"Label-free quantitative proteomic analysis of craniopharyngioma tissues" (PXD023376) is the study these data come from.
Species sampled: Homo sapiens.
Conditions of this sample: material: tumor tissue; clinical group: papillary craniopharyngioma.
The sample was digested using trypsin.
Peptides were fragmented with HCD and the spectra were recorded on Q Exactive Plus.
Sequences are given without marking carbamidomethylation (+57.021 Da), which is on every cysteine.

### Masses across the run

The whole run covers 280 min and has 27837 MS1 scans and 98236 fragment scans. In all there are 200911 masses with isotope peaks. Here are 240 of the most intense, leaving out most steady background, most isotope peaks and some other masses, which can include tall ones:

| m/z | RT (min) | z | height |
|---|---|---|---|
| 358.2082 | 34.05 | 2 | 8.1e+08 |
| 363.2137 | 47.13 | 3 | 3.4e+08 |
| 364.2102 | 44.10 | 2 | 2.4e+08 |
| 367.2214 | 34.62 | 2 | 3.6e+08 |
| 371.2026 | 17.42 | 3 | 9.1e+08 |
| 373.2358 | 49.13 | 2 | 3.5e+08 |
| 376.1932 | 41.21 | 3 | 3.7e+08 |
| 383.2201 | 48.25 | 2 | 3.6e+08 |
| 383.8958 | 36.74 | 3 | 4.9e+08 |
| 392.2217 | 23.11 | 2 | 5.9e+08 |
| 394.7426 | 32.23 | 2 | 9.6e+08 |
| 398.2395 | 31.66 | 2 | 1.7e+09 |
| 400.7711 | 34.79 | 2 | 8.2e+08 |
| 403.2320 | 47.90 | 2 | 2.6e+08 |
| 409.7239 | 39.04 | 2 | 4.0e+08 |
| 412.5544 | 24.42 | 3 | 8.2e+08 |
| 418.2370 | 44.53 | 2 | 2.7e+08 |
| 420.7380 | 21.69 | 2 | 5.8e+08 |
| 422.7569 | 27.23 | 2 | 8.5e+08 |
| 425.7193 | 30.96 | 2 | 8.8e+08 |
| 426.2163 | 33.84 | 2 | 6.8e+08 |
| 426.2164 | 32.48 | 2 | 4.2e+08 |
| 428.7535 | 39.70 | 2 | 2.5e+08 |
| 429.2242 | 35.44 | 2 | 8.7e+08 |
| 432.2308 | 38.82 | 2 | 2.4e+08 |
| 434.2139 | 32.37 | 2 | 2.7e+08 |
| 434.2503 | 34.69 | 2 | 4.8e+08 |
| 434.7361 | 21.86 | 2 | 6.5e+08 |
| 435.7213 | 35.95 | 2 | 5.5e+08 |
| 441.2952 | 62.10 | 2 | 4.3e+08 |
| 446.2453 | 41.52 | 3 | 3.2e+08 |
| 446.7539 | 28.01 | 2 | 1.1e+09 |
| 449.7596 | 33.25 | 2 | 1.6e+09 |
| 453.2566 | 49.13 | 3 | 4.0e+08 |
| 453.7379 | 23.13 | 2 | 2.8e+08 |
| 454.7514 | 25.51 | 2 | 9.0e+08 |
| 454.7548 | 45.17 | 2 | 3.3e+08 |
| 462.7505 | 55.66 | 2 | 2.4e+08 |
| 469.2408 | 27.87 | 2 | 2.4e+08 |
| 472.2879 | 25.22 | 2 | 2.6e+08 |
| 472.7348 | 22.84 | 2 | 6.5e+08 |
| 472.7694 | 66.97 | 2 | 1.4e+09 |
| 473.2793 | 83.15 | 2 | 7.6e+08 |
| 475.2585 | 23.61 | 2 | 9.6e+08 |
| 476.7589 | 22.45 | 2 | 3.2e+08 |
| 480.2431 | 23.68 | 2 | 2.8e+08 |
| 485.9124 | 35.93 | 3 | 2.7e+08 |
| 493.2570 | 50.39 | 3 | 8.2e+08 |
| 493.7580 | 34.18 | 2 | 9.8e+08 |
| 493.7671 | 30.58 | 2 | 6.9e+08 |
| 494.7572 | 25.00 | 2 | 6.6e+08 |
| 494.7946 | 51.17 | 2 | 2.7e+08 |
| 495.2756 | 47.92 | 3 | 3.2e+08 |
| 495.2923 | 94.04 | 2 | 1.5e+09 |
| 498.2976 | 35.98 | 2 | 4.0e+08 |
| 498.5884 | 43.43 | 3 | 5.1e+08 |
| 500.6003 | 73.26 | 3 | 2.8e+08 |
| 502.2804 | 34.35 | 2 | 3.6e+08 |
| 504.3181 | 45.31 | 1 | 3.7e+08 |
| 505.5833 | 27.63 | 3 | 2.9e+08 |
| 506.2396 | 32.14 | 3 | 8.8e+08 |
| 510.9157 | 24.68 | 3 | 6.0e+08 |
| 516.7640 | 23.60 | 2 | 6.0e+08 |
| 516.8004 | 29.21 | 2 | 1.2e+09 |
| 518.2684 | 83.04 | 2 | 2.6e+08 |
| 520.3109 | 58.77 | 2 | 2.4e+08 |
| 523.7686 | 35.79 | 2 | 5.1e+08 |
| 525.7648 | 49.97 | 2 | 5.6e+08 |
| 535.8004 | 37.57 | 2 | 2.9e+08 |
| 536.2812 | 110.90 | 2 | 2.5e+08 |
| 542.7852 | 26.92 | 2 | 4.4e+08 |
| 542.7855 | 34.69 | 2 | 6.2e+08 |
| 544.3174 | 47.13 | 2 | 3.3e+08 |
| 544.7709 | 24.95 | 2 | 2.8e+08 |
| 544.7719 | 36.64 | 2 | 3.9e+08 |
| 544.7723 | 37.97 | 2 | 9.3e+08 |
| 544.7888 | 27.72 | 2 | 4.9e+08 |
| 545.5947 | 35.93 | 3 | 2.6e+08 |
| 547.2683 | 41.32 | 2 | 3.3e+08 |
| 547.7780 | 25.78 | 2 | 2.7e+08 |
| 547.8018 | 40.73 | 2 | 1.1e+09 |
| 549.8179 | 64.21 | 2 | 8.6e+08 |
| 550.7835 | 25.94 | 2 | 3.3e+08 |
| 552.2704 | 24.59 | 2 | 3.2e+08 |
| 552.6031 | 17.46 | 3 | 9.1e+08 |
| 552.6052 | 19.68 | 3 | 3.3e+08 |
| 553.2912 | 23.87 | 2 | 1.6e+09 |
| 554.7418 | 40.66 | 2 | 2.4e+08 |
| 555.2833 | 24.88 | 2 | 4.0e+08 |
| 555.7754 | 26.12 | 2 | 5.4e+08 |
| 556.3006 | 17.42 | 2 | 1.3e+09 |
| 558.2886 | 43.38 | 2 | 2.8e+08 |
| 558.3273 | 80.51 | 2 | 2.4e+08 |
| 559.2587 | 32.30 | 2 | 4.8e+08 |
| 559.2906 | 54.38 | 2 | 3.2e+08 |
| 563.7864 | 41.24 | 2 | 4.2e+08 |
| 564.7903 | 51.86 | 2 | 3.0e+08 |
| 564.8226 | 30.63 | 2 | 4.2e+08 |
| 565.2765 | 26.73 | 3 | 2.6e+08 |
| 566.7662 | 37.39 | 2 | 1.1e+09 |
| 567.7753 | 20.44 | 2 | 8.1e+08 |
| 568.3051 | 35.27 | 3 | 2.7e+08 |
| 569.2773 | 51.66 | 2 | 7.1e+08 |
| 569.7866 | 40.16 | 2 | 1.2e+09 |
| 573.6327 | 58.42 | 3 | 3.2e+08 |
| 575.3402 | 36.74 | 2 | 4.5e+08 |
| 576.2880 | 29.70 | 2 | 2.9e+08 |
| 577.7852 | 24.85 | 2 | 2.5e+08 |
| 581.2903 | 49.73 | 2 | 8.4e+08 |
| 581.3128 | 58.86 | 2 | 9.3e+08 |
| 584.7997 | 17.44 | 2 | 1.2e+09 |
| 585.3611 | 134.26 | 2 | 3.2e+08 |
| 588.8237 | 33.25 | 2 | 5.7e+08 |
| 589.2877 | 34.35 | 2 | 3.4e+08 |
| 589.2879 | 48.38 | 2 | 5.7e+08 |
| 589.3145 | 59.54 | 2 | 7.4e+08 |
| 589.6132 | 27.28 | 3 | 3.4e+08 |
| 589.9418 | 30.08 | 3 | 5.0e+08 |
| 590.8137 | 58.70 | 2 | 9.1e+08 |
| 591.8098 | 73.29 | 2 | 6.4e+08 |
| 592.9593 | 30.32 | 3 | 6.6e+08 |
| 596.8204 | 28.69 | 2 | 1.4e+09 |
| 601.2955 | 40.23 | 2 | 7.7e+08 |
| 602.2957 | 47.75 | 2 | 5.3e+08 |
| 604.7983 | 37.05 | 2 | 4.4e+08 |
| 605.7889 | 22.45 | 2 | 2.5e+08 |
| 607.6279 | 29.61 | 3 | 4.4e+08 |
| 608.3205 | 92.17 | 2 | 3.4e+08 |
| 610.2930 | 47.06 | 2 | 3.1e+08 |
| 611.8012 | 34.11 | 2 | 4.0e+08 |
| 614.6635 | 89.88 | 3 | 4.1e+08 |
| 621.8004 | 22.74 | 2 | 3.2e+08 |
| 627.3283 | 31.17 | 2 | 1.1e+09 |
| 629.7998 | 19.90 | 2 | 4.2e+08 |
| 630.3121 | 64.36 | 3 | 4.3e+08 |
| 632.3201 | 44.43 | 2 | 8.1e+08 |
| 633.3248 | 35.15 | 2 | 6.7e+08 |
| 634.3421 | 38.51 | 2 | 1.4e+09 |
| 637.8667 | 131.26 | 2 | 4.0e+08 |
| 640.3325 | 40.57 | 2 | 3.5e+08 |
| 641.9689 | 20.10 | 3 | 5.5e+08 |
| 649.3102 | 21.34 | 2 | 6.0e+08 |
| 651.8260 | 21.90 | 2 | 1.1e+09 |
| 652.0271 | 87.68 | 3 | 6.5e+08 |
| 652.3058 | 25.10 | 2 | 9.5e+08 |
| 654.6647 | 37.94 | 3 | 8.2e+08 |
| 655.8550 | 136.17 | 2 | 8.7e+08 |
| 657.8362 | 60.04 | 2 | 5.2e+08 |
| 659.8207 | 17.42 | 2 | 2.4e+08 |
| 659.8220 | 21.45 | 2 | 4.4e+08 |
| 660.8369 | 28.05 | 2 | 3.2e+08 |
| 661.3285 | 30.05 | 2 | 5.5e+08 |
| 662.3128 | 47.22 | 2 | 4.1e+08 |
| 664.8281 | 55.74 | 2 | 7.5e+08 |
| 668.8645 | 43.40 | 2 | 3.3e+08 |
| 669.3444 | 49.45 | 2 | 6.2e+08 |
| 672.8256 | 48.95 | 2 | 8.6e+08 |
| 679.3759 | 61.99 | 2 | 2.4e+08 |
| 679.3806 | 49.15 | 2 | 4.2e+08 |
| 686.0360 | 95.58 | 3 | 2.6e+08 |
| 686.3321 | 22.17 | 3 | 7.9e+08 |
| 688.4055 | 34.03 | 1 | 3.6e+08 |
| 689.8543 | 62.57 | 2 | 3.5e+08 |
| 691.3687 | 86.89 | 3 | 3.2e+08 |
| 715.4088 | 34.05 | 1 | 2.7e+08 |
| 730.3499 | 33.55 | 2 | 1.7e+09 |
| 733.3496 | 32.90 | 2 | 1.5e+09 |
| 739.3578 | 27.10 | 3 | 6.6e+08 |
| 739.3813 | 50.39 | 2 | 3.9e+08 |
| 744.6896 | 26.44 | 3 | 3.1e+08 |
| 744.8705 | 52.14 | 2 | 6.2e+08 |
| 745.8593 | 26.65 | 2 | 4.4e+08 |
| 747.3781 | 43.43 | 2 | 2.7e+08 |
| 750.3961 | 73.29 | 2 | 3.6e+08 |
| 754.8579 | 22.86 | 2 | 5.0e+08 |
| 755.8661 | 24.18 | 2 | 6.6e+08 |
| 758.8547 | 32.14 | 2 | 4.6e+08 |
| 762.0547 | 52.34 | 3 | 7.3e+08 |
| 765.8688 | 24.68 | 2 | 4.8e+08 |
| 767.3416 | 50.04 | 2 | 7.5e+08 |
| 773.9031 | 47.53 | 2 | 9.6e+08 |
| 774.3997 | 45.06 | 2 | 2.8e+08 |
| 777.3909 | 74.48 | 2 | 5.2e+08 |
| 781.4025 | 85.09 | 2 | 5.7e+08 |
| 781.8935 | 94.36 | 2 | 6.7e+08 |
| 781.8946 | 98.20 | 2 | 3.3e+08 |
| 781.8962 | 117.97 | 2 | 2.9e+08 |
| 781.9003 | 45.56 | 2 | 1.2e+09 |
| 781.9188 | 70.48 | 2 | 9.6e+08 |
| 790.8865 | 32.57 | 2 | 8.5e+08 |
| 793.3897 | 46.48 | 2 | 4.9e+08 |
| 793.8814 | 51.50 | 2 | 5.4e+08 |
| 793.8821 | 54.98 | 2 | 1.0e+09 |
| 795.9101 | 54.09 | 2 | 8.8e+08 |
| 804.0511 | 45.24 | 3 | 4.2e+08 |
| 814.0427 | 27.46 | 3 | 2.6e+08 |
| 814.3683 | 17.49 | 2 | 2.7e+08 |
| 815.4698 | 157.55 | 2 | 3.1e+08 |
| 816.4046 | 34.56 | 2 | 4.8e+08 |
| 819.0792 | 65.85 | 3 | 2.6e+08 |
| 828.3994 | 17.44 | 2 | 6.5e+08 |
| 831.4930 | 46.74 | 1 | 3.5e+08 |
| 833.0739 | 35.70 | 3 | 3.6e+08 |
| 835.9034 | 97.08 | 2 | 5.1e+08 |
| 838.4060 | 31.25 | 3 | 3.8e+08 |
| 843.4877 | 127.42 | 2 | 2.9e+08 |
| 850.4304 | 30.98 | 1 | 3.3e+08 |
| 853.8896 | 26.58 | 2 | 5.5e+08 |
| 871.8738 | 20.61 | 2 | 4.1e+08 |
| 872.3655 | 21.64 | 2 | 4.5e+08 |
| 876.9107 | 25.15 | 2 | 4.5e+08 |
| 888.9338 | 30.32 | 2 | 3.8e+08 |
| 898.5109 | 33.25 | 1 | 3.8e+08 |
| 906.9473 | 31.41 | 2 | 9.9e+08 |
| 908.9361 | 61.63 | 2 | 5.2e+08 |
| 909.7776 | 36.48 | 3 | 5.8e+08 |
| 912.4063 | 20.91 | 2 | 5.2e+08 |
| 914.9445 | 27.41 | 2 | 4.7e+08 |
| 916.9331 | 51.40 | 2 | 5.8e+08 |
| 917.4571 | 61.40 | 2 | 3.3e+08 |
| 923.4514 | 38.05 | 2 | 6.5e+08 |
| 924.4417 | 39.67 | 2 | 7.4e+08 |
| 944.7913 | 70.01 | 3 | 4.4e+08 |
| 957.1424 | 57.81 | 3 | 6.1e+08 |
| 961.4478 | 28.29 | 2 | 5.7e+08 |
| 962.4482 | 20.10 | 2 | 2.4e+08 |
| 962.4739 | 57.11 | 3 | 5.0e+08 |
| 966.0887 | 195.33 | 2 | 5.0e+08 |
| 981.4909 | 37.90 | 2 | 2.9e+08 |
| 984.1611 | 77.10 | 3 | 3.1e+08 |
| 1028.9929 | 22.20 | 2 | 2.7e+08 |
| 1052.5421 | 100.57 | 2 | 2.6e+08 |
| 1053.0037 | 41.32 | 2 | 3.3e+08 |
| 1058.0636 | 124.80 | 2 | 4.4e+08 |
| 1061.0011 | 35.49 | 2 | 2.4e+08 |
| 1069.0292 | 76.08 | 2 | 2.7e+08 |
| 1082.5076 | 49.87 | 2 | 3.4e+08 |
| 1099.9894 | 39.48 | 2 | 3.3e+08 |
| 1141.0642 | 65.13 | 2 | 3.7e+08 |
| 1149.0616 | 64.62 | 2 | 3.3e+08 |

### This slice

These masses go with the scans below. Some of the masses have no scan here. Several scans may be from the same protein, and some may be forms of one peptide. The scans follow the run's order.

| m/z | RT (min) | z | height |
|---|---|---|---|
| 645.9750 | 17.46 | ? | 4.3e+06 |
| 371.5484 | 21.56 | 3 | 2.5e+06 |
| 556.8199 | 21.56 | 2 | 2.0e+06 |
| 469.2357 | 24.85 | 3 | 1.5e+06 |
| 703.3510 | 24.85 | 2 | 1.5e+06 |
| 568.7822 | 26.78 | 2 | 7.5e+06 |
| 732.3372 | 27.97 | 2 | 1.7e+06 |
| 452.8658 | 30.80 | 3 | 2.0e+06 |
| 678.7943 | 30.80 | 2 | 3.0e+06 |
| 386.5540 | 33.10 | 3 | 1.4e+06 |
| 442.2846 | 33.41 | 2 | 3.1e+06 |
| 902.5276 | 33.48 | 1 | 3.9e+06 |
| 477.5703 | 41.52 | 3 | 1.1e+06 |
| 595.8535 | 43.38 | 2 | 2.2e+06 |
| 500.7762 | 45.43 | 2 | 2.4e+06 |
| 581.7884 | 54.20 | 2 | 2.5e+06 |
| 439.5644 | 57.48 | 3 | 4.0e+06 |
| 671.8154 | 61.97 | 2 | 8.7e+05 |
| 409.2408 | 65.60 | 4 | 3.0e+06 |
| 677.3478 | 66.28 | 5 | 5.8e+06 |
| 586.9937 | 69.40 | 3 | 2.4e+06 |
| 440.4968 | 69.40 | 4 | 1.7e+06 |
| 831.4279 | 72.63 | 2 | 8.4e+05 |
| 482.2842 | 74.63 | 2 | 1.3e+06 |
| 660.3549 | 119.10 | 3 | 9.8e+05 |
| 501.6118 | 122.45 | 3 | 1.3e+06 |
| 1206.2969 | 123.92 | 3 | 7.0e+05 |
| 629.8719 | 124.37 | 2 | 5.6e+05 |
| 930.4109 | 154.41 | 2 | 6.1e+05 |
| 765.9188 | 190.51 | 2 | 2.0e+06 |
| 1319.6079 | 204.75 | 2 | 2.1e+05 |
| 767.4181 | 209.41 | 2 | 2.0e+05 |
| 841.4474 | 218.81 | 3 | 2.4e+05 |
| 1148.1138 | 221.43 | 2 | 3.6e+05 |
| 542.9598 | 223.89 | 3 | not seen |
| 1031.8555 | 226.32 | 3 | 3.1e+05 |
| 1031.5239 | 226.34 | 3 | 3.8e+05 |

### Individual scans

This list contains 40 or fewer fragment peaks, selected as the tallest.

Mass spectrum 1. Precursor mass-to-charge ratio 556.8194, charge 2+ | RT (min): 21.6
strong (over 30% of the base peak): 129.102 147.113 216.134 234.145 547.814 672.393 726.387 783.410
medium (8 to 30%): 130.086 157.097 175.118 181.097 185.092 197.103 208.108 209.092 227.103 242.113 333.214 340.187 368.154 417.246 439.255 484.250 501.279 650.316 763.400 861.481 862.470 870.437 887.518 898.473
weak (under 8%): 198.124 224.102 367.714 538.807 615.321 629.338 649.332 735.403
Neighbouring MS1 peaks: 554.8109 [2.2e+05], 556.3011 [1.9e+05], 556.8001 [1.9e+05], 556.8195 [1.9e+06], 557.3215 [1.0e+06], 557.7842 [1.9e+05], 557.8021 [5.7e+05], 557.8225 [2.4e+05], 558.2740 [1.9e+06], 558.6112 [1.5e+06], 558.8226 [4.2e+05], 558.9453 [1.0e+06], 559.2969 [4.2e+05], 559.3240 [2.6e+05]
Potential peptides:
1) QPSKPEIVSK, probability 99%
Protein: CD166 antigen (ALCAM, Q13740)
Peak annotations:
* 129.102 = y_1-H2O
* 130.086 = y_1-NH3
* 147.113 = y_1
* 157.097 = PS-CO internal
* 185.092 = PS internal
* 198.124 = a_2
* 208.108 = b_2-H2O
* 209.092 = b_2-NH3
* 216.134 = y_2-H2O
* 227.103 = PE internal
* 234.145 = y_2
* 333.214 = y_3
* 340.187 = PEI internal
* 439.255 = PEIV internal
* 547.814 = p-H2O^2+
* 649.332 = b_6-H2O
* 650.316 = b_6-NH3
* 672.393 = y_6
* 763.400 = b_7-NH3
* 861.481 = b_8-H2O
* 862.470 = b_8-NH3
* 887.518 = y_8

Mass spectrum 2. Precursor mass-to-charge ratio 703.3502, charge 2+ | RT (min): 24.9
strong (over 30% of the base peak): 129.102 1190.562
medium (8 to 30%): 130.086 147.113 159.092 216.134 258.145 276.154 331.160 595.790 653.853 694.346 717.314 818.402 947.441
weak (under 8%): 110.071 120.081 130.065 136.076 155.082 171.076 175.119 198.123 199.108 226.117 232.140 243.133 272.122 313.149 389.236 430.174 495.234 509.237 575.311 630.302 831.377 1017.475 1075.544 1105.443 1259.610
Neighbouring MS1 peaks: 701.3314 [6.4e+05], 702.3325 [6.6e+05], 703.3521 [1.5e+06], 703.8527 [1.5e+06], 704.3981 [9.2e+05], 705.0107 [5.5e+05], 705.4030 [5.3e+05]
Potential peptides:
1) SKDKEDQWLEK, probability 99%
Protein: Neural cell adhesion molecule 2 (NCAM2, O15394)
Peak annotations:
* 129.102 = y_1-H2O
* 130.086 = y_1-NH3
* 147.113 = y_1
* 159.092 = imm W
* 198.123 = b_2-H2O
* 199.108 = b_2-NH3
* 216.134 = b_2
* 243.133 = LE internal
* 258.145 = y_2-H2O
* 276.154 = y_2
* 313.149 = b_3-H2O
* 331.160 = b_3
* 389.236 = y_3
* 430.174 = DQW internal
* 509.237 = b_8^2+
* 575.311 = y_4
* 595.790 = y_9^2+
* 630.302 = b_10^2+
* 694.346 = p-H2O^2+
* 818.402 = y_6
* 831.377 = b_7
* 947.441 = y_7
* 1017.475 = b_8
* 1075.544 = y_8
* 1190.562 = y_9
* 1259.610 = b_10

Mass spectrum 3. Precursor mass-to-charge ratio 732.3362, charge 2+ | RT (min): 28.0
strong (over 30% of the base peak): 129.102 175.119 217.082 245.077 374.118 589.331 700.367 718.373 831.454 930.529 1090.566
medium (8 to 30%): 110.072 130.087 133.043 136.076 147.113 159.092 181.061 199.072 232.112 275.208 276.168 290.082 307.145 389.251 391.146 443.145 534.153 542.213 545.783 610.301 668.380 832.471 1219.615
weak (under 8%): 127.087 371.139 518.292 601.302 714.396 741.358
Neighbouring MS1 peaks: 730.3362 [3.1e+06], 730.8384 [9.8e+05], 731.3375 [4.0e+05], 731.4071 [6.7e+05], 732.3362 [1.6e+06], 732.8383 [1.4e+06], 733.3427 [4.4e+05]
Potential peptides:
1) DEECVLEAENKK, probability 99%
Protein: B-cell receptor-associated protein 29 (BCAP29, Q9UHQ4)
Peak annotations:
* 129.102 = y_1-H2O
* 130.087 = y_1-NH3
* 133.043 = imm C(cam)
* 147.113 = y_1
* 217.082 = a_2
* 245.077 = b_2
* 275.208 = y_2
* 290.082 = EC internal
* 374.118 = b_3
* 389.251 = y_3
* 518.292 = y_4
* 534.153 = b_4
* 545.783 = y_9^2+
* 589.331 = y_5
* 601.302 = y_10-H2O^2+
* 610.301 = y_10^2+
* 700.367 = y_6-H2O
* 718.373 = y_6
* 831.454 = y_7
* 930.529 = y_8
* 1090.566 = y_9
* 1219.615 = y_10

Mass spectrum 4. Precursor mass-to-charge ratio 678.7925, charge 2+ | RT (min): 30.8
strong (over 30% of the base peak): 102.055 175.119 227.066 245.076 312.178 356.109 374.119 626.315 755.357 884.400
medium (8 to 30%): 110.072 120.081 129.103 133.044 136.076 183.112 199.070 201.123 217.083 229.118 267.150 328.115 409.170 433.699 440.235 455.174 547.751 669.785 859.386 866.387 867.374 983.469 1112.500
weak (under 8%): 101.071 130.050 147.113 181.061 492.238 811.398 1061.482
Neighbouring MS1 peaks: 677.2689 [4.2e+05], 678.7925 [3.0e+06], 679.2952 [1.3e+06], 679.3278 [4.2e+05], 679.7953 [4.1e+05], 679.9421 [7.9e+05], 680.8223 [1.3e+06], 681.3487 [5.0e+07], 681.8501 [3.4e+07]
Potential peptides:
1) EDEVEEWQHR, probability 99%
Protein: Ezrin (EZR, P15311)
Peak annotations:
* 101.071 = imm Q
* 102.055 = a_1
* 110.072 = imm H
* 175.119 = y_1
* 201.123 = EV-CO internal
* 217.083 = a_2
* 227.066 = b_2-H2O
* 229.118 = EV internal
* 245.076 = b_2
* 312.178 = y_2
* 356.109 = b_3-H2O
* 374.119 = b_3
* 433.699 = y_6-H2O^2+
* 440.235 = y_3
* 455.174 = b_4-H2O
* 492.238 = y_7^2+
* 547.751 = y_8-H2O^2+
* 626.315 = y_4
* 669.785 = p-H2O^2+
* 755.357 = y_5
* 866.387 = y_6-H2O
* 867.374 = y_6-NH3
* 884.400 = y_6
* 983.469 = y_7

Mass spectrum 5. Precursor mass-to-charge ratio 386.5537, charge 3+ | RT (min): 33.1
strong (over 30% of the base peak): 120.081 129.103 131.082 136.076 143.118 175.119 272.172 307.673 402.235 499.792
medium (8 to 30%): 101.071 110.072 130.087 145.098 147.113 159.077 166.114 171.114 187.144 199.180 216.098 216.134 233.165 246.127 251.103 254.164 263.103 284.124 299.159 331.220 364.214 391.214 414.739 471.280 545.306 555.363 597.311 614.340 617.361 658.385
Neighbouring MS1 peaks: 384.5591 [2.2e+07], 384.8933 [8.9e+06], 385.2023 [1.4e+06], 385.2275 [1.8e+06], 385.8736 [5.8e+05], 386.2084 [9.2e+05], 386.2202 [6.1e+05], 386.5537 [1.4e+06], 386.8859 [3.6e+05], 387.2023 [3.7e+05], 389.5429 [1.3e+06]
Potential peptides:
1) SAGITLPADRR as its M+1 isotope, probability 99%
Protein: Stabilin-1 (STAB1, Q9NY15)
Peak annotations:
* 131.082 = a_2
* 143.118 = GI-CO internal
* 159.077 = b_2
* 166.114 = y_2^2+
* 171.114 = GI internal
* 175.119 = y_1
* 216.098 = b_3
* 284.124 = PAD internal
* 299.159 = y_5-NH3^2+
* 307.673 = y_5^2+
* 331.220 = y_2
* 364.214 = y_6^2+
* 414.739 = y_7^2+
* 471.280 = y_8^2+
* 499.792 = y_9^2+
* 597.311 = y_5-NH3
* 614.340 = y_5

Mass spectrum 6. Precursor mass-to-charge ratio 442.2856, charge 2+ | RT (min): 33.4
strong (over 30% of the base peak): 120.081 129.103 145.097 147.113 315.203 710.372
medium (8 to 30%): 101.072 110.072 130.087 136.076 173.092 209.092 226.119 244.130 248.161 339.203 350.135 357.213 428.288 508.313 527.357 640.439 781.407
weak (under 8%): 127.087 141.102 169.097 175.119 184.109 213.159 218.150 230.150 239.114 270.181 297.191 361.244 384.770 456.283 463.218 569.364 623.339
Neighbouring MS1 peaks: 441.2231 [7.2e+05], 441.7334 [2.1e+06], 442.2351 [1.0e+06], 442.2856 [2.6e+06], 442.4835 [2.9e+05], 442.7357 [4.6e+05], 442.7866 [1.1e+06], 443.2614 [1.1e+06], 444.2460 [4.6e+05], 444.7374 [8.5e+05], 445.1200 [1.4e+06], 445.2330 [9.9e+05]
Potential peptides:
1) DKLVLPAK, probability 99%
Protein: Neural cell adhesion molecule 2 (NCAM2, O15394)
Peak annotations:
* 129.103 = y_1-H2O
* 130.087 = y_1-NH3
* 147.113 = y_1
* 218.150 = y_2
* 226.119 = b_2-H2O
* 244.130 = b_2
* 297.191 = y_3-H2O
* 315.203 = y_3
* 339.203 = b_3-H2O
* 357.213 = b_3
* 384.770 = y_7^2+
* 428.288 = y_4
* 456.283 = b_4
* 527.357 = y_5
* 569.364 = b_5
* 640.439 = y_6
Another precursor seems to contribute: TASDFITK/2 at m/z 441.73, with b_2 173.092, y_2 248.161, y_3 361.244, y_4 508.313, y_5 623.339, y_6 710.372, y_7 781.407

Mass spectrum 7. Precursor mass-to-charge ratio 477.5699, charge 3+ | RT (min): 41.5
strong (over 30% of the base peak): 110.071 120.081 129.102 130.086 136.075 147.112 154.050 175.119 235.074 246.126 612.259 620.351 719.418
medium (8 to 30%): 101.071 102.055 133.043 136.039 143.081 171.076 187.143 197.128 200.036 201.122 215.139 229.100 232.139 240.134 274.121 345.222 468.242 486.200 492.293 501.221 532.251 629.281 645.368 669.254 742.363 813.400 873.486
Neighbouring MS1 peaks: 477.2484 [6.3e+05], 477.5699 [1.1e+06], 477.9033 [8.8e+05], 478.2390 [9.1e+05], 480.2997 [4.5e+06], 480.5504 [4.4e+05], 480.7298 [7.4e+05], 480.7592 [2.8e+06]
Potential peptides:
1) CLETLAIQCGHK as its M+1 isotope, probability 99%
Protein: Rho GTPase-activating protein 45 (ARHGAP45, Q92619)
Peak annotations:
* 101.071 = imm Q
* 102.055 = imm E
* 110.071 = imm H
* 129.102 = y_1-H2O
* 130.086 = y_1-NH3
* 133.043 = a_1
* 147.112 = y_1
* 246.126 = a_2
* 274.121 = b_2
* 486.200 = b_4-H2O
* 501.221 = y_4
* 612.259 = y_5-NH3
* 629.281 = y_5
* 742.363 = y_6
* 813.400 = y_7

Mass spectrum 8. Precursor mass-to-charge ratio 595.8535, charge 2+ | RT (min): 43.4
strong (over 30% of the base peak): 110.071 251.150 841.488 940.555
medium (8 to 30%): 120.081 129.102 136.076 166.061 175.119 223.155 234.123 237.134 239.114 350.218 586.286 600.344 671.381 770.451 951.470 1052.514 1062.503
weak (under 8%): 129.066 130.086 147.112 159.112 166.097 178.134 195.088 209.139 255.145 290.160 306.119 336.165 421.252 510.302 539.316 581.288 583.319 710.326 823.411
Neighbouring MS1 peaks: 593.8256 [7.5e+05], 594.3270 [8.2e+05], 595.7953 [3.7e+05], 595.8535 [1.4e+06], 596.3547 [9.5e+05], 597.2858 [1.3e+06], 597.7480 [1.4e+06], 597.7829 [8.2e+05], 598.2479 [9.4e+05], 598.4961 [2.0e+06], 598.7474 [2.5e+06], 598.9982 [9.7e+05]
Potential peptides:
1) LHVAVAPNTLR, probability 99%
Protein: Sialoadhesin (SIGLEC1, Q9BZZ2)
Peak annotations:
* 110.071 = imm H
* 175.119 = y_1
* 209.139 = HV-CO internal
* 223.155 = a_2
* 237.134 = HV internal
* 251.150 = b_2
* 350.218 = b_3
* 421.252 = b_4
* 539.316 = y_10^2+
* 583.319 = y_5-NH3
* 600.344 = y_5
* 671.381 = y_6
* 770.451 = y_7
* 841.488 = y_8
* 940.555 = y_9
Another precursor seems to contribute: HTQLEQMFR/2 at m/z 595.29, with b_2 239.114, y_4 581.288, y_5 710.326, y_6 823.411, y_7 951.470, y_8 1052.514

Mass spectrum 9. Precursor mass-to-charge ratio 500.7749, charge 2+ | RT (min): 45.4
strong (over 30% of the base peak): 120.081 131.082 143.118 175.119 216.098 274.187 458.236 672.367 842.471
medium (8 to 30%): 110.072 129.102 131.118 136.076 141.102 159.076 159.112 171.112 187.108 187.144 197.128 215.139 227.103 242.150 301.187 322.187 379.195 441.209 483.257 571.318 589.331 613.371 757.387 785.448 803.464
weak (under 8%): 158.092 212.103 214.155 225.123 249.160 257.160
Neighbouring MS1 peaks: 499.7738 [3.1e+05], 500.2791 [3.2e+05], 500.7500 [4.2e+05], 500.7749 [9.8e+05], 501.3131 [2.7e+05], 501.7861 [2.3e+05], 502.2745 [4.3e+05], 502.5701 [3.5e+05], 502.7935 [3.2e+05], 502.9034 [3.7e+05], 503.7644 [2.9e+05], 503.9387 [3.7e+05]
Potential peptides:
1) SAGITLPADR, probability 99%
Protein: Stabilin-1 (STAB1, Q9NY15)
Peak annotations:
* 131.082 = a_2
* 143.118 = GI-CO internal
* 158.092 = y_1-NH3
* 159.076 = b_2
* 171.112 = GI internal
* 175.119 = y_1
* 187.144 = IT-CO internal
* 197.128 = IT-H2O internal
* 215.139 = IT internal
* 216.098 = b_3
* 242.150 = AGI internal
* 441.209 = y_4-NH3
* 458.236 = y_4
* 571.318 = y_5
* 672.367 = y_6
* 785.448 = y_7
* 842.471 = y_8

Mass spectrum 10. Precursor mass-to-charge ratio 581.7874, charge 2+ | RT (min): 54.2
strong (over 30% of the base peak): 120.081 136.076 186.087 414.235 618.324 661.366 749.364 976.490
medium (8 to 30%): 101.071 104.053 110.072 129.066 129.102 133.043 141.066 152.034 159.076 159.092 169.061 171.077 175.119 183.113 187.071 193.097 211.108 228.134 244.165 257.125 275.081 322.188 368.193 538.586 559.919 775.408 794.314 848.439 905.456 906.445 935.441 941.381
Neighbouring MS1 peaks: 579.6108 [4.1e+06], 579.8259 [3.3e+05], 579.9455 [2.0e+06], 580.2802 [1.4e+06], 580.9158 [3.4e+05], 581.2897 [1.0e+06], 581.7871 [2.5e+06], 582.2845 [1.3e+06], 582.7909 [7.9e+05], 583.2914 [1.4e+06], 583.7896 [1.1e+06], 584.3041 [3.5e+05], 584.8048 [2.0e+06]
Potential peptides:
1) LNCNPELFR, probability 99%
Protein: Protein transport protein Sec24A (SEC24A, O95486)
Peak annotations:
* 120.081 = imm F
* 133.043 = imm C(cam)
* 175.119 = y_1
* 211.108 = b_2-NH3
* 228.134 = b_2
* 322.188 = y_2
* 661.366 = y_5
* 775.408 = y_6
* 935.441 = y_7

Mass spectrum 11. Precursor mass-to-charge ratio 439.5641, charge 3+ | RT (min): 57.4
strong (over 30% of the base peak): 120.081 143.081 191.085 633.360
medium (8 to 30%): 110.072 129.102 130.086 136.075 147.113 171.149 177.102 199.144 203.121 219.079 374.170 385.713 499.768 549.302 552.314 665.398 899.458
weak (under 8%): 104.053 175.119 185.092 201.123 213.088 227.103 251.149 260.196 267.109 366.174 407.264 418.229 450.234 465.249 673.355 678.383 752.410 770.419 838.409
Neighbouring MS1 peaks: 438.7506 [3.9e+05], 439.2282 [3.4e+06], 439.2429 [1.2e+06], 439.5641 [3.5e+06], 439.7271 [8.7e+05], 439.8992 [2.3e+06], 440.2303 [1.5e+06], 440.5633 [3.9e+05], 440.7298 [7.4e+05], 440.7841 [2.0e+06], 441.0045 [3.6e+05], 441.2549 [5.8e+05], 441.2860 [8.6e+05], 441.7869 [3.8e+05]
Potential peptides:
1) HISDSVFLEAAK, probability 90%
Protein: NAD-dependent malic enzyme, mitochondrial (ME2, P23368)
Peak annotations:
* 110.072 = imm H
* 120.081 = imm F
* 129.102 = y_1-H2O
* 130.086 = y_1-NH3
* 147.113 = y_1
* 201.123 = y_2-NH3
* 251.149 = b_2
* 418.229 = y_4
* 450.234 = b_8^2+
* 678.383 = y_6
* 899.458 = b_8

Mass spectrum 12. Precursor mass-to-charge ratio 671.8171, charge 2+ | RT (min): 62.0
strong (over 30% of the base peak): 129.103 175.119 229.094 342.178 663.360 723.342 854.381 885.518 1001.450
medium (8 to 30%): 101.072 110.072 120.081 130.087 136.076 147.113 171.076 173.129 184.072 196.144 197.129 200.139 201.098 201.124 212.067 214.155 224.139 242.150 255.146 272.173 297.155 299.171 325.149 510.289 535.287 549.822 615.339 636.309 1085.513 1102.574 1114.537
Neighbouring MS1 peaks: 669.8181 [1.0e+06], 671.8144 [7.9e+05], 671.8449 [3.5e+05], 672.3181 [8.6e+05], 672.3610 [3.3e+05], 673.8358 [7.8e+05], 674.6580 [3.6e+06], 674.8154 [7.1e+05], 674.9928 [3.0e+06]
Potential peptides:
1) NNIFMSNSYPR, probability 99%
Protein: Myeloperoxidase (MPO, P05164)
Peak annotations:
* 120.081 = imm F
* 136.076 = imm Y
* 175.119 = y_1
* 201.098 = a_2
* 212.067 = b_2-NH3
* 229.094 = b_2
* 255.146 = y_2-NH3
* 272.173 = y_2
* 325.149 = b_3-NH3
* 342.178 = b_3
* 636.309 = y_5
* 723.342 = y_6
* 854.381 = y_7
* 1001.450 = y_8
* 1114.537 = y_9

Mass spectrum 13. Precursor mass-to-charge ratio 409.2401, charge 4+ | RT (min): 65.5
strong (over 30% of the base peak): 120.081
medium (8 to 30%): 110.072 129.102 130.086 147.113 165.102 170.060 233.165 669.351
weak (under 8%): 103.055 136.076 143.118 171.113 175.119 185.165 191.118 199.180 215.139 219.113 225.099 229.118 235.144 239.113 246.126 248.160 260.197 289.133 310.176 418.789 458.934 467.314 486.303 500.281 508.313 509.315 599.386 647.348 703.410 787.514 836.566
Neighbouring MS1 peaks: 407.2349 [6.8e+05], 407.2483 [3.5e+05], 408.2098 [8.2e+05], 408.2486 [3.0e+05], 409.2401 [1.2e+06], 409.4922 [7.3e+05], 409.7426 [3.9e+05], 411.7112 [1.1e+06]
Potential peptides:
1) FIDSHTPPLRPILK, probability 90%
Protein: Equilibrative nucleoside transporter 3 (SLC29A3, Q9BZD2)
Peak annotations:
* 110.072 = imm H
* 120.081 = imm F
* 129.102 = y_1-H2O
* 130.086 = y_1-NH3
* 147.113 = y_1
* 225.099 = SH internal
* 229.118 = ID internal
* 233.165 = a_2
* 239.113 = HT internal
* 260.197 = y_2
* 418.789 = y_7^2+
* 467.314 = y_8^2+
* 836.566 = y_7

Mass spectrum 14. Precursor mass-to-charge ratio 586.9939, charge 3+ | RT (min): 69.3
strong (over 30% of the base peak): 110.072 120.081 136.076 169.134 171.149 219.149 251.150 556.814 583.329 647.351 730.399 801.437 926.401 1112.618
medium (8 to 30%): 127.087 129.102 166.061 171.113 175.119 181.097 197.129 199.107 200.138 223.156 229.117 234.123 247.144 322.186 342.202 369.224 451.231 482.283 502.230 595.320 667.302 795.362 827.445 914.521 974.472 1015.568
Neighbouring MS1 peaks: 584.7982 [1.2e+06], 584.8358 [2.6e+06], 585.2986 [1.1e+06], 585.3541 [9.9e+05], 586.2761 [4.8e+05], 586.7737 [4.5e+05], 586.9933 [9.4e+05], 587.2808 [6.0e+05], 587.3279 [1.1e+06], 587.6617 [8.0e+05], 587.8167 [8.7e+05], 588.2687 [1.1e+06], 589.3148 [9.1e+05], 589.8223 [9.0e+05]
Potential peptides:
1) LHAEPVPTLAFTHVAR, probability 99%
Protein: Sialoadhesin (SIGLEC1, Q9BZZ2)
Peak annotations:
* 110.072 = imm H
* 120.081 = imm F
* 169.134 = PV-CO internal
* 171.113 = VA internal
* 175.119 = y_1
* 181.097 = PT-H2O internal
* 197.129 = PV internal
* 199.107 = PT internal
* 223.156 = a_2
* 251.150 = b_2
* 322.186 = b_3
* 451.231 = b_4
* 482.283 = y_4
* 556.814 = y_10^2+
* 583.329 = y_5
* 647.351 = b_6
* 730.399 = y_6
* 801.437 = y_7
* 827.445 = b_8-H2O
* 914.521 = y_8
* 1015.568 = y_9
* 1112.618 = y_10

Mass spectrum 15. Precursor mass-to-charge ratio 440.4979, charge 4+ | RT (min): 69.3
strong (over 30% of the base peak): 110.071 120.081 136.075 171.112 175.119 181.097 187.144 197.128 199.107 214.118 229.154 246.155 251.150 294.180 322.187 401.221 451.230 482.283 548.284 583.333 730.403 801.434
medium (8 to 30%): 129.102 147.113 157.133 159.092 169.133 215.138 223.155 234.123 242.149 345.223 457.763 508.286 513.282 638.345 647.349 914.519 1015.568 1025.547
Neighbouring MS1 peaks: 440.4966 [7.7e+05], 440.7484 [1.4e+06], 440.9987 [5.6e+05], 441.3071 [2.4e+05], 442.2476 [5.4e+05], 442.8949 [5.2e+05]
The same neutral mass as scan 14, in a different charge state and at about the same time. Recurring here: that scan's b_6, y_1, y_4, y_5, y_6, y_7, y_8 and y_9.
Potential peptides:
1) LHAEPVPTLAFTHVAR, probability 99%
Protein: Sialoadhesin (SIGLEC1, Q9BZZ2)
Peak annotations:
* 110.071 = imm H
* 120.081 = imm F
* 169.133 = PV-CO internal
* 171.112 = VA internal
* 175.119 = y_1
* 181.097 = PT-H2O internal
* 187.144 = TL-CO internal
* 197.128 = PV internal
* 199.107 = PT internal
* 215.138 = TL internal
* 223.155 = a_2
* 246.155 = y_2
* 251.150 = b_2
* 294.180 = PVP internal
* 322.187 = b_3
* 345.223 = y_3
* 401.221 = y_7^2+
* 451.230 = b_4
* 457.763 = y_8^2+
* 482.283 = y_4
* 508.286 = y_9^2+
* 548.284 = b_5
* 583.333 = y_5
* 647.349 = b_6
* 730.403 = y_6
* 801.434 = y_7
* 914.519 = y_8
* 1015.568 = y_9

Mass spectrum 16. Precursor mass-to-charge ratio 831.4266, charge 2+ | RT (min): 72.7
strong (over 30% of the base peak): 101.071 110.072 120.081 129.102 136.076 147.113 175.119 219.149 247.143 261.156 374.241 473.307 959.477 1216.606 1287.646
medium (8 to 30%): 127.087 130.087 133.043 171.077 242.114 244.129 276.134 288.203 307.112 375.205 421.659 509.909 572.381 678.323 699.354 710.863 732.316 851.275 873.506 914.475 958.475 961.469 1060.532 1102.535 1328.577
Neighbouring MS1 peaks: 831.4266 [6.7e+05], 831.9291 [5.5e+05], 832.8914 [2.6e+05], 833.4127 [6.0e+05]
Potential peptides:
1) VFQANNDATEVVLNK, probability 99%
Protein: Neuropilin-2 (NRP2, O60462)
Peak annotations:
* 101.071 = imm Q
* 120.081 = imm F
* 129.102 = y_1-H2O
* 130.087 = y_1-NH3
* 147.113 = y_1
* 219.149 = a_2
* 244.129 = y_2-NH3
* 247.143 = b_2
* 261.156 = y_2
* 276.134 = FQ internal
* 374.241 = y_3
* 375.205 = b_3
* 473.307 = y_4
* 572.381 = y_5
* 699.354 = y_13-H2O^2+
* 873.506 = y_8
* 1216.606 = y_11
* 1287.646 = y_12

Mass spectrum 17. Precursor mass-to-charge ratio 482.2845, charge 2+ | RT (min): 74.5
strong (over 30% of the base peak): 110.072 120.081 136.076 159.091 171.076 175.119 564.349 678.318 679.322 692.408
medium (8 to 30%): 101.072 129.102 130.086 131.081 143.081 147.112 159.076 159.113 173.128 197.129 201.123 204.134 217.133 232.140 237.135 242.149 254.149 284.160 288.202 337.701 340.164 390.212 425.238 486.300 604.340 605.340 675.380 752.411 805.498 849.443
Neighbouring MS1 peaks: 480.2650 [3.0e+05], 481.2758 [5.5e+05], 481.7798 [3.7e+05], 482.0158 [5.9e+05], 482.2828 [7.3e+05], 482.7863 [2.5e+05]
Potential peptides:
1) ASLQYLLR, probability 99%
Protein: Rho GTPase-activating protein 45 (ARHGAP45, Q92619)
Peak annotations:
* 101.072 = imm Q
* 131.081 = a_2
* 136.076 = imm Y
* 159.076 = b_2
* 175.119 = y_1
* 254.149 = b_3-H2O
* 288.202 = y_2
* 564.349 = y_4
* 675.380 = y_5-NH3
* 692.408 = y_5
* 805.498 = y_6

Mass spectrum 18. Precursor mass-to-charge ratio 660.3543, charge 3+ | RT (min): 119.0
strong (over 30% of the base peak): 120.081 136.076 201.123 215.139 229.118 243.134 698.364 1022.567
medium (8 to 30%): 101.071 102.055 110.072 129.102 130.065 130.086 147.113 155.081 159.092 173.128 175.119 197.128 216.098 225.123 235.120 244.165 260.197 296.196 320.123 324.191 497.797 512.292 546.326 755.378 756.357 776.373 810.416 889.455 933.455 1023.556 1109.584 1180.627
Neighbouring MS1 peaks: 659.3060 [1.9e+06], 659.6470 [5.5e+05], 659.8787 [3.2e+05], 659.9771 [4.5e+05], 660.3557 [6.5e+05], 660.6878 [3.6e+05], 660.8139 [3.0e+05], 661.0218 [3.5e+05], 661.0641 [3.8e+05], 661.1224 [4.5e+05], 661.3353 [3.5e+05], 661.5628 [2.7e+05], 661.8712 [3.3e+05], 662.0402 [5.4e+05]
Potential peptides:
1) ELVELSQASPHDISNVLK, probability 90%
Protein: Rho GTPase-activating protein 45 (ARHGAP45, Q92619)
Peak annotations:
* 101.071 = imm Q
* 102.055 = a_1
* 110.072 = imm H
* 129.102 = y_1-H2O
* 130.086 = y_1-NH3
* 147.113 = y_1
* 173.128 = LS-CO internal
* 201.123 = LS internal
* 215.139 = a_2
* 216.098 = SQ internal
* 225.123 = b_2-H2O
* 229.118 = VE internal
* 235.120 = PH internal
* 243.134 = b_2
* 260.197 = y_2
* 324.191 = b_3-H2O
* 698.364 = y_13^2+
* 810.416 = y_15-H2O^2+
* 1022.567 = y_9
* 1109.584 = y_10
* 1180.627 = y_11

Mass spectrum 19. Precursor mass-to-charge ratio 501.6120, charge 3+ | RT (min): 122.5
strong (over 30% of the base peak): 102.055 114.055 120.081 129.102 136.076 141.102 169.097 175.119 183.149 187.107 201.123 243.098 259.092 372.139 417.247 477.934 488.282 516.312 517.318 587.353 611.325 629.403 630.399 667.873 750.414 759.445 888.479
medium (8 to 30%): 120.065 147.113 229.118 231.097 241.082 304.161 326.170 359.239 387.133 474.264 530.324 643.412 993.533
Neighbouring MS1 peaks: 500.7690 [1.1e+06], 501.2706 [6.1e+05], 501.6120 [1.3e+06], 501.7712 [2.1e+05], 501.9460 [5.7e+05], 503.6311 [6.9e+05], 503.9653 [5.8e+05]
Potential peptides:
1) APLDLDKYVEIAR, probability 99%
Protein: Serine/threonine-protein phosphatase 6 catalytic subunit (PPP6C, O00743)
Peak annotations:
* 102.055 = imm E
* 136.076 = imm Y
* 141.102 = a_2
* 169.097 = b_2
* 175.119 = y_1
* 326.170 = PLD internal
* 359.239 = y_3
* 477.934 = y_12^3+
* 488.282 = y_4
* 587.353 = y_5
* 611.325 = y_10^2+
* 667.873 = y_11^2+
* 750.414 = y_6
* 993.533 = y_8

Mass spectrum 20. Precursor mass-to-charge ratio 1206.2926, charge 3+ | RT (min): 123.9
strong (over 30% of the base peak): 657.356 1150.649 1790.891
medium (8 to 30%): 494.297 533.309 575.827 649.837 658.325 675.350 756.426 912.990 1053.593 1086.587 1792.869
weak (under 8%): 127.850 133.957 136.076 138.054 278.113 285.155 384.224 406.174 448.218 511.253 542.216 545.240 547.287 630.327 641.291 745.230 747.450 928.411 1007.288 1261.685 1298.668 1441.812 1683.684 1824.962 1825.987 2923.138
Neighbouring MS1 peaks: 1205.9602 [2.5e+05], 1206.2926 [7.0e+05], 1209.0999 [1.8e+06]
Potential peptides: unassigned

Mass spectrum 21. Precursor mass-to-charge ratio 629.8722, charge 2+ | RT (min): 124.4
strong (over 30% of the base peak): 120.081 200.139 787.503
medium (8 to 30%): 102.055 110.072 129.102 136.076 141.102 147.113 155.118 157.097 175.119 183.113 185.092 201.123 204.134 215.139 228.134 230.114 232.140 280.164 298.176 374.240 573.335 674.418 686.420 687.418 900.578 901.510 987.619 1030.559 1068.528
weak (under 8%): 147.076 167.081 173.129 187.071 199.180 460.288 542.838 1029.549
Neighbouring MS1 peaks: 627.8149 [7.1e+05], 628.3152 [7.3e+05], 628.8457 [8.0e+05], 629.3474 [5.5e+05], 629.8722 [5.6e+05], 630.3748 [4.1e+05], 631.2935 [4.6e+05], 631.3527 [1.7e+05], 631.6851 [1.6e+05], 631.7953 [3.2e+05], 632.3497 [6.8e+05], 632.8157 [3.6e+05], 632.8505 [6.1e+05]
Potential peptides:
1) SSPSILTLTAIR, probability 99%
Protein: BOS complex subunit NOMO1 (NOMO1, Q15155) (or a close relative)
Peak annotations:
* 147.076 = a_2
* 175.119 = y_1
* 280.164 = PSI-H2O internal
* 298.176 = PSI internal
* 460.288 = y_4
* 542.838 = y_10^2+
* 674.418 = y_6
* 787.503 = y_7
* 987.619 = y_9

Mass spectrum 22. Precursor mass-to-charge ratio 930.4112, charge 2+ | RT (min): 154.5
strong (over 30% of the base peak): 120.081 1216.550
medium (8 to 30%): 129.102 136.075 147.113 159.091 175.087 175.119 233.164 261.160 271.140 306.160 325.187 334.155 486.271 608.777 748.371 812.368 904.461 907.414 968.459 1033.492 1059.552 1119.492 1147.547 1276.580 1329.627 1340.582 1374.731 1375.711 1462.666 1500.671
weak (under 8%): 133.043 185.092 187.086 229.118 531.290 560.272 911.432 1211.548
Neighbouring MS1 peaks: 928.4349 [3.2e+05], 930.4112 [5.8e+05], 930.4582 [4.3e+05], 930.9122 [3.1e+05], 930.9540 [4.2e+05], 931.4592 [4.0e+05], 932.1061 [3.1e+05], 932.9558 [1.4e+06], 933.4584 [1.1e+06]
Potential peptides:
1) FWWENEGVFSM[Oxidation]QQR, probability 99%
Protein: Myeloperoxidase (MPO, P05164)
Peak annotations:
* 120.081 = imm F
* 159.091 = imm W
* 175.119 = y_1
* 306.160 = a_2
* 334.155 = b_2
* 748.371 = y_6-CH4SO
* 812.368 = y_6
* 904.461 = y_8-CH4SO
* 911.432 = y_7
* 968.459 = y_8
* 1147.547 = y_10-CH4SO
* 1211.548 = y_10
* 1276.580 = y_11-CH4SO
* 1340.582 = y_11
* 1462.666 = y_12-CH4SO
Another precursor seems to contribute: LFVGNLPPDITEEEMR/2 at m/z 930.46, with b_2 261.160, b_5 531.290, y_7 907.414, y_9 1119.492, y_10 1216.550, y_11 1329.627

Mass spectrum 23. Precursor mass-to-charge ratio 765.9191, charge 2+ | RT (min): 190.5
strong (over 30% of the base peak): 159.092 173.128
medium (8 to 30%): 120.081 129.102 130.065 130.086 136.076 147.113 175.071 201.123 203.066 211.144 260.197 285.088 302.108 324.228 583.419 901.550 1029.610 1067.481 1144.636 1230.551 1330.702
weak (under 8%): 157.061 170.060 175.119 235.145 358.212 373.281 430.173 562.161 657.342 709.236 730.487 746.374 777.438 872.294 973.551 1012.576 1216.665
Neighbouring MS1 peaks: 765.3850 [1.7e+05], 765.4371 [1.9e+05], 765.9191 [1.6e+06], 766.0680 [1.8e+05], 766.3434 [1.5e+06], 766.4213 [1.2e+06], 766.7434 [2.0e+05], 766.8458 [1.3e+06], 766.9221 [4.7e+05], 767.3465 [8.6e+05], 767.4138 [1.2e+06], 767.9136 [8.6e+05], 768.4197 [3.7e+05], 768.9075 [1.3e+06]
Potential peptides:
1) SLWDQGNFPLIIK, probability 99%
Protein: T-cell surface glycoprotein CD4 (CD4, P01730)
Peak annotations:
* 120.081 = imm F
* 129.102 = y_1-H2O
* 130.086 = y_1-NH3
* 147.113 = y_1
* 159.092 = imm W
* 173.128 = a_2
* 201.123 = b_2
* 211.144 = PL internal
* 260.197 = y_2
* 324.228 = PLI internal
* 358.212 = FPL internal
* 373.281 = y_3
* 430.173 = WDQ internal
* 583.419 = y_5
* 657.342 = y_11-NH3^2+
* 730.487 = y_6
* 901.550 = y_8
* 1012.576 = y_9-NH3
* 1029.610 = y_9
* 1144.636 = y_10

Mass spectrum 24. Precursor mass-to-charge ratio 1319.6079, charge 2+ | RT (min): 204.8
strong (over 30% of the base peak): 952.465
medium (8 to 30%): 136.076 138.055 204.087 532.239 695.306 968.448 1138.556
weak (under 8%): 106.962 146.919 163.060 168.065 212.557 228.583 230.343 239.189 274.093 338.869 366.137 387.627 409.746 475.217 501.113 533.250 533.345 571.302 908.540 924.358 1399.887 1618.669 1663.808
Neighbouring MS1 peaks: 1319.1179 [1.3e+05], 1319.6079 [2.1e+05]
Potential peptides:
1) FEPTGVGHLETLHMAMSWQDHGR as its M+2 isotope, probability 50%
2) FEPTGVGHLETLHMAMSWQ[Deamidated]DHGR as its M+1 isotope, probability 10%
3) none of these, probability 40%
Either deamidation, or the instrument picked a heavier isotope.
Protein: Sialoadhesin (SIGLEC1, Q9BZZ2), if the peptide is right
Peak annotations for the leading candidate:
* 475.217 = b_4
* 532.239 = b_5

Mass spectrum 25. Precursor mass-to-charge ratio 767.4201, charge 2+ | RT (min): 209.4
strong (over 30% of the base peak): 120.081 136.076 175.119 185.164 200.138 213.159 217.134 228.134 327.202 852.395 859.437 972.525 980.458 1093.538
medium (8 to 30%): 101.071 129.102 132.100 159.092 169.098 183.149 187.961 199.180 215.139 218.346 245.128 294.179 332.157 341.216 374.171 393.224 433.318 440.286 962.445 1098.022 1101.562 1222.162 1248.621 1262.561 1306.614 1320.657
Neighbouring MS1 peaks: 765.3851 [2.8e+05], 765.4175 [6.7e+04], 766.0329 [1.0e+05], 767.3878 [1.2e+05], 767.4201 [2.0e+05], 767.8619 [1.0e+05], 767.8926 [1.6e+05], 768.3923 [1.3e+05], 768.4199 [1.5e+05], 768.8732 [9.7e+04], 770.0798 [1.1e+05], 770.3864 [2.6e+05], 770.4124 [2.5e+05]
Potential peptides: unassigned
Some peaks fit a peptide that may have been co-isolated: VLNLIQSWADAFR/2 at m/z 766.92, with y_1 175.119, b_2 213.159, b_3 327.202, y_3 393.224, b_4 440.286, y_7 852.395, y_8 980.458, y_9 1093.538

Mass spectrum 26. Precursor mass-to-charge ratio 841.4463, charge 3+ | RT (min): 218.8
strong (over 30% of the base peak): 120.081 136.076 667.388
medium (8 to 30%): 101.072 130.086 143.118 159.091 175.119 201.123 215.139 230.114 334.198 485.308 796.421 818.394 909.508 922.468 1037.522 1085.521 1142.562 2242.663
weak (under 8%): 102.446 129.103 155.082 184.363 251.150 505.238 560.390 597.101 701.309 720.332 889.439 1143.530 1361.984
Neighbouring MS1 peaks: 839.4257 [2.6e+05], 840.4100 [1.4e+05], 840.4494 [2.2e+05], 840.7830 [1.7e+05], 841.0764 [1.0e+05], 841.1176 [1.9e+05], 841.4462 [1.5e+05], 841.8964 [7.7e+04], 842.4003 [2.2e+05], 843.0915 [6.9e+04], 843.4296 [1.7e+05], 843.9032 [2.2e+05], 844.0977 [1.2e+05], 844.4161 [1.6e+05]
Potential peptides:
1) HLPFEGGLAYGIDQLLEPPGLGAR as its M+2 isotope, probability 85%
2) none of these, probability 15%
Protein: Stabilin-1 (STAB1, Q9NY15)
Peak annotations:
* 101.072 = imm Q
* 120.081 = imm F
* 136.076 = imm Y
* 155.082 = PG internal
* 175.119 = y_1
* 251.150 = b_2
* 334.198 = y_7^2+
* 667.388 = y_7
* 909.508 = y_9
* 1142.562 = b_11

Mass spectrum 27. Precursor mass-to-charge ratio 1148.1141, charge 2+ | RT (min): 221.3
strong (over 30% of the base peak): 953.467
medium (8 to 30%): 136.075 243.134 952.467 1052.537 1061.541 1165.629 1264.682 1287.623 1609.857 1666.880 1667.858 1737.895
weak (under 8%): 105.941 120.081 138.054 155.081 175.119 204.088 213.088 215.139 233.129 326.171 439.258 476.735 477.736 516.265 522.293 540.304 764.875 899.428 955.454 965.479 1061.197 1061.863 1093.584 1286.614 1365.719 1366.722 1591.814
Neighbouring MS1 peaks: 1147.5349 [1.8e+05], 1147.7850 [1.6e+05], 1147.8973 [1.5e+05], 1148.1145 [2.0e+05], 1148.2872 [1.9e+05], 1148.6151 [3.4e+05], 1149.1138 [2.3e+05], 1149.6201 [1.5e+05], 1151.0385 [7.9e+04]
Potential peptides:
1) EILTTAGPFTVLVPSVSSFSSR, probability 90%
Protein: Stabilin-1 (STAB1, Q9NY15)
Peak annotations:
* 120.081 = imm F
* 155.081 = GP internal
* 175.119 = y_1
* 215.139 = a_2
* 243.134 = b_2
* 439.258 = b_4-H2O
* 540.304 = b_5-H2O
* 953.467 = y_9
* 1052.537 = y_10
* 1165.629 = y_11
* 1264.682 = y_12
* 1609.857 = y_15
* 1666.880 = y_16

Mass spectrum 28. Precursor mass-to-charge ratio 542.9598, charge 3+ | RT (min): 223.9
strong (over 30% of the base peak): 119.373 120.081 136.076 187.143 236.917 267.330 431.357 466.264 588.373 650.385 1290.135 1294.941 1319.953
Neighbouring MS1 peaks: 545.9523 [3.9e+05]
Potential peptides: none found

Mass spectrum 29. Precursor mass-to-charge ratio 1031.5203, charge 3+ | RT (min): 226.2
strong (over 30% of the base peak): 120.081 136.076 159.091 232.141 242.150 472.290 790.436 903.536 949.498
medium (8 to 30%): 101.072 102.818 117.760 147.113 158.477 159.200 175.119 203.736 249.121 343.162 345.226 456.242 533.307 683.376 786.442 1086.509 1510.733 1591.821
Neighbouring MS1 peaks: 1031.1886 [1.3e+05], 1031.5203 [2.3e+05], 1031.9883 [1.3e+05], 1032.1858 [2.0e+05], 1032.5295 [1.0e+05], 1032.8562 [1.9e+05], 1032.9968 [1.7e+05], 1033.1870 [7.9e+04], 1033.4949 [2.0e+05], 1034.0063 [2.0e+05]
Potential peptides:
1) LQVQDVPAGDDTYVCTAQNLLGSISTIGR as its M+1 isotope, probability 60%
2) LQVQDVPAGDDTYVCTAQN[Deamidated]LLGSISTIGR, probability 25%
3) LQVQDVPAGDDTYVCTAQ[Deamidated]NLLGSISTIGR, probability 5%
Either deamidation, or the instrument picked a heavier isotope.
Protein: Sialoadhesin (SIGLEC1, Q9BZZ2)
Peak annotations for the leading candidate:
* 101.072 = imm Q
* 136.076 = imm Y
* 175.119 = y_1
* 232.141 = y_2
* 242.150 = b_2
* 343.162 = VQD internal
* 345.226 = y_3
* 533.307 = y_5
* 683.376 = b_6
* 790.436 = y_8
* 903.536 = y_9

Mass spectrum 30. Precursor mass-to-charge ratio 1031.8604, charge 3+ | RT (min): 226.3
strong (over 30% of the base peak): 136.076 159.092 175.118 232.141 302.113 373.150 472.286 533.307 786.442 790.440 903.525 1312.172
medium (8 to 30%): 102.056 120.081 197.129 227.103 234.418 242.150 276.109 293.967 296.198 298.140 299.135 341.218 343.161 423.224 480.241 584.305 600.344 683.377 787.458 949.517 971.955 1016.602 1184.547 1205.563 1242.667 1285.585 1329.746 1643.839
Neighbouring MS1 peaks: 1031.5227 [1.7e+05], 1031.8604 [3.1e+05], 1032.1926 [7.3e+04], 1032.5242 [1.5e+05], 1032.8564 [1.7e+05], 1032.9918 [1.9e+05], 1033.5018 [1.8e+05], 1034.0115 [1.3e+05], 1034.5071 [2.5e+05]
Potential peptides:
1) LQVQDVPAGDDTYVCTAQNLLGSISTIGR as its M+2 isotope, probability 85%
2) none of these, probability 15%
Protein: Sialoadhesin (SIGLEC1, Q9BZZ2)
Peak annotations:
* 136.076 = imm Y
* 175.118 = y_1
* 232.141 = y_2
* 242.150 = b_2
* 341.218 = b_3
* 343.161 = VQD internal
* 533.307 = y_5
* 584.305 = b_5
* 683.377 = b_6
* 790.440 = y_8
* 903.525 = y_9
* 1016.602 = y_10
* 1329.746 = y_13

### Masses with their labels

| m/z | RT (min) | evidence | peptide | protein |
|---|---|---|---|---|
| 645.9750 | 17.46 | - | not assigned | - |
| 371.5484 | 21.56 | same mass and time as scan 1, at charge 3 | QPSKPEIVSK | ALCAM |
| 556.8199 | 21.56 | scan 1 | QPSKPEIVSK | ALCAM |
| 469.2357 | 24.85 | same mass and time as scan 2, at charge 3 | SKDKEDQWLEK | NCAM2 |
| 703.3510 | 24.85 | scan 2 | SKDKEDQWLEK | NCAM2 |
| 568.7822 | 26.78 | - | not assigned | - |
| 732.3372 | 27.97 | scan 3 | DEECVLEAENKK | BCAP29 |
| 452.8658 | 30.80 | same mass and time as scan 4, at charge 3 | EDEVEEWQHR | EZR |
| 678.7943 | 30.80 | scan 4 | EDEVEEWQHR | EZR |
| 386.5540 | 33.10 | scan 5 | SAGITLPADRR as its M+1 isotope | STAB1 |
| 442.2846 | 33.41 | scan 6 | DKLVLPAK | NCAM2 |
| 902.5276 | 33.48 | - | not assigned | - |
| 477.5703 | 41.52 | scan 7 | CLETLAIQCGHK as its M+1 isotope | ARHGAP45 |
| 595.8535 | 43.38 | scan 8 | LHVAVAPNTLR | SIGLEC1 |
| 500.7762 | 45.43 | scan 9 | SAGITLPADR | STAB1 |
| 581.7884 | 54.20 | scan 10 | LNCNPELFR | SEC24A |
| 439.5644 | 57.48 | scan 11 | HISDSVFLEAAK | ME2 |
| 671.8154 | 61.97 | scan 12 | NNIFMSNSYPR | MPO |
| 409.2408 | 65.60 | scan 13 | FIDSHTPPLRPILK | SLC29A3 |
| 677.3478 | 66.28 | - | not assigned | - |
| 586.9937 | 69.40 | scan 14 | LHAEPVPTLAFTHVAR | SIGLEC1 |
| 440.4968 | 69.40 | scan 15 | LHAEPVPTLAFTHVAR | SIGLEC1 |
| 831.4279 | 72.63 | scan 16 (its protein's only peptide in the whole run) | VFQANNDATEVVLNK | NRP2 (rests on one peptide) |
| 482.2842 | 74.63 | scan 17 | ASLQYLLR | ARHGAP45 |
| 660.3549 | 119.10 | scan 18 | ELVELSQASPHDISNVLK | ARHGAP45 |
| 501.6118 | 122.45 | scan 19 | APLDLDKYVEIAR | PPP6C |
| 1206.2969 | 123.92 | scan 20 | not assigned | - |
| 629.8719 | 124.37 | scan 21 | SSPSILTLTAIR | NOMO1 (or a close relative) |
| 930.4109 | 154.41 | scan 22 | FWWENEGVFSM[Oxidation]QQR | MPO |
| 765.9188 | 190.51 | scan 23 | SLWDQGNFPLIIK | CD4 |
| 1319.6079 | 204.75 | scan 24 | FEPTGVGHLETLHMAMSWQDHGR as its M+2 isotope (uncertain) | SIGLEC1, if the peptide is right |
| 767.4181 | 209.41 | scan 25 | not assigned | - |
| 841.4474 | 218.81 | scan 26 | HLPFEGGLAYGIDQLLEPPGLGAR as its M+2 isotope | STAB1 |
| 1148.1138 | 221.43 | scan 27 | EILTTAGPFTVLVPSVSSFSSR | STAB1 |
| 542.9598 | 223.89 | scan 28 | not assigned | - |
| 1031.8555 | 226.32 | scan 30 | LQVQDVPAGDDTYVCTAQNLLGSISTIGR as its M+2 isotope | SIGLEC1 |
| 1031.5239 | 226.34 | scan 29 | LQVQDVPAGDDTYVCTAQNLLGSISTIGR as its M+1 isotope (uncertain) | SIGLEC1 |

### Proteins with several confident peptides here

- Scans 2 and 6: 2 peptides of Neural cell adhesion molecule 2 (NCAM2, O15394). These scans cover residues 437-444 and 632-642 of its 837 residues.
- Scans 5, 9, 26 and 27: 4 peptides of Stabilin-1 (STAB1, Q9NY15). These scans cover residues 389-410, 1010-1020 and 1849-1872 of its 2570 residues.
- Scans 7, 17 and 18: 3 peptides of Rho GTPase-activating protein 45 (ARHGAP45, Q92619). These scans cover residues 739-750, 817-834 and 904-911 of its 1136 residues.
- Scans 8, 14, 15, 29 and 30: 3 peptides of Sialoadhesin (SIGLEC1, Q9BZZ2). These scans cover residues 1041-1051, 1411-1439 and 1488-1503 of its 1709 residues. Scan 24 may belong here too.
- Scans 12 and 22: 2 peptides of Myeloperoxidase (MPO, P05164). These scans cover residues 678-691 and 715-725 of its 745 residues.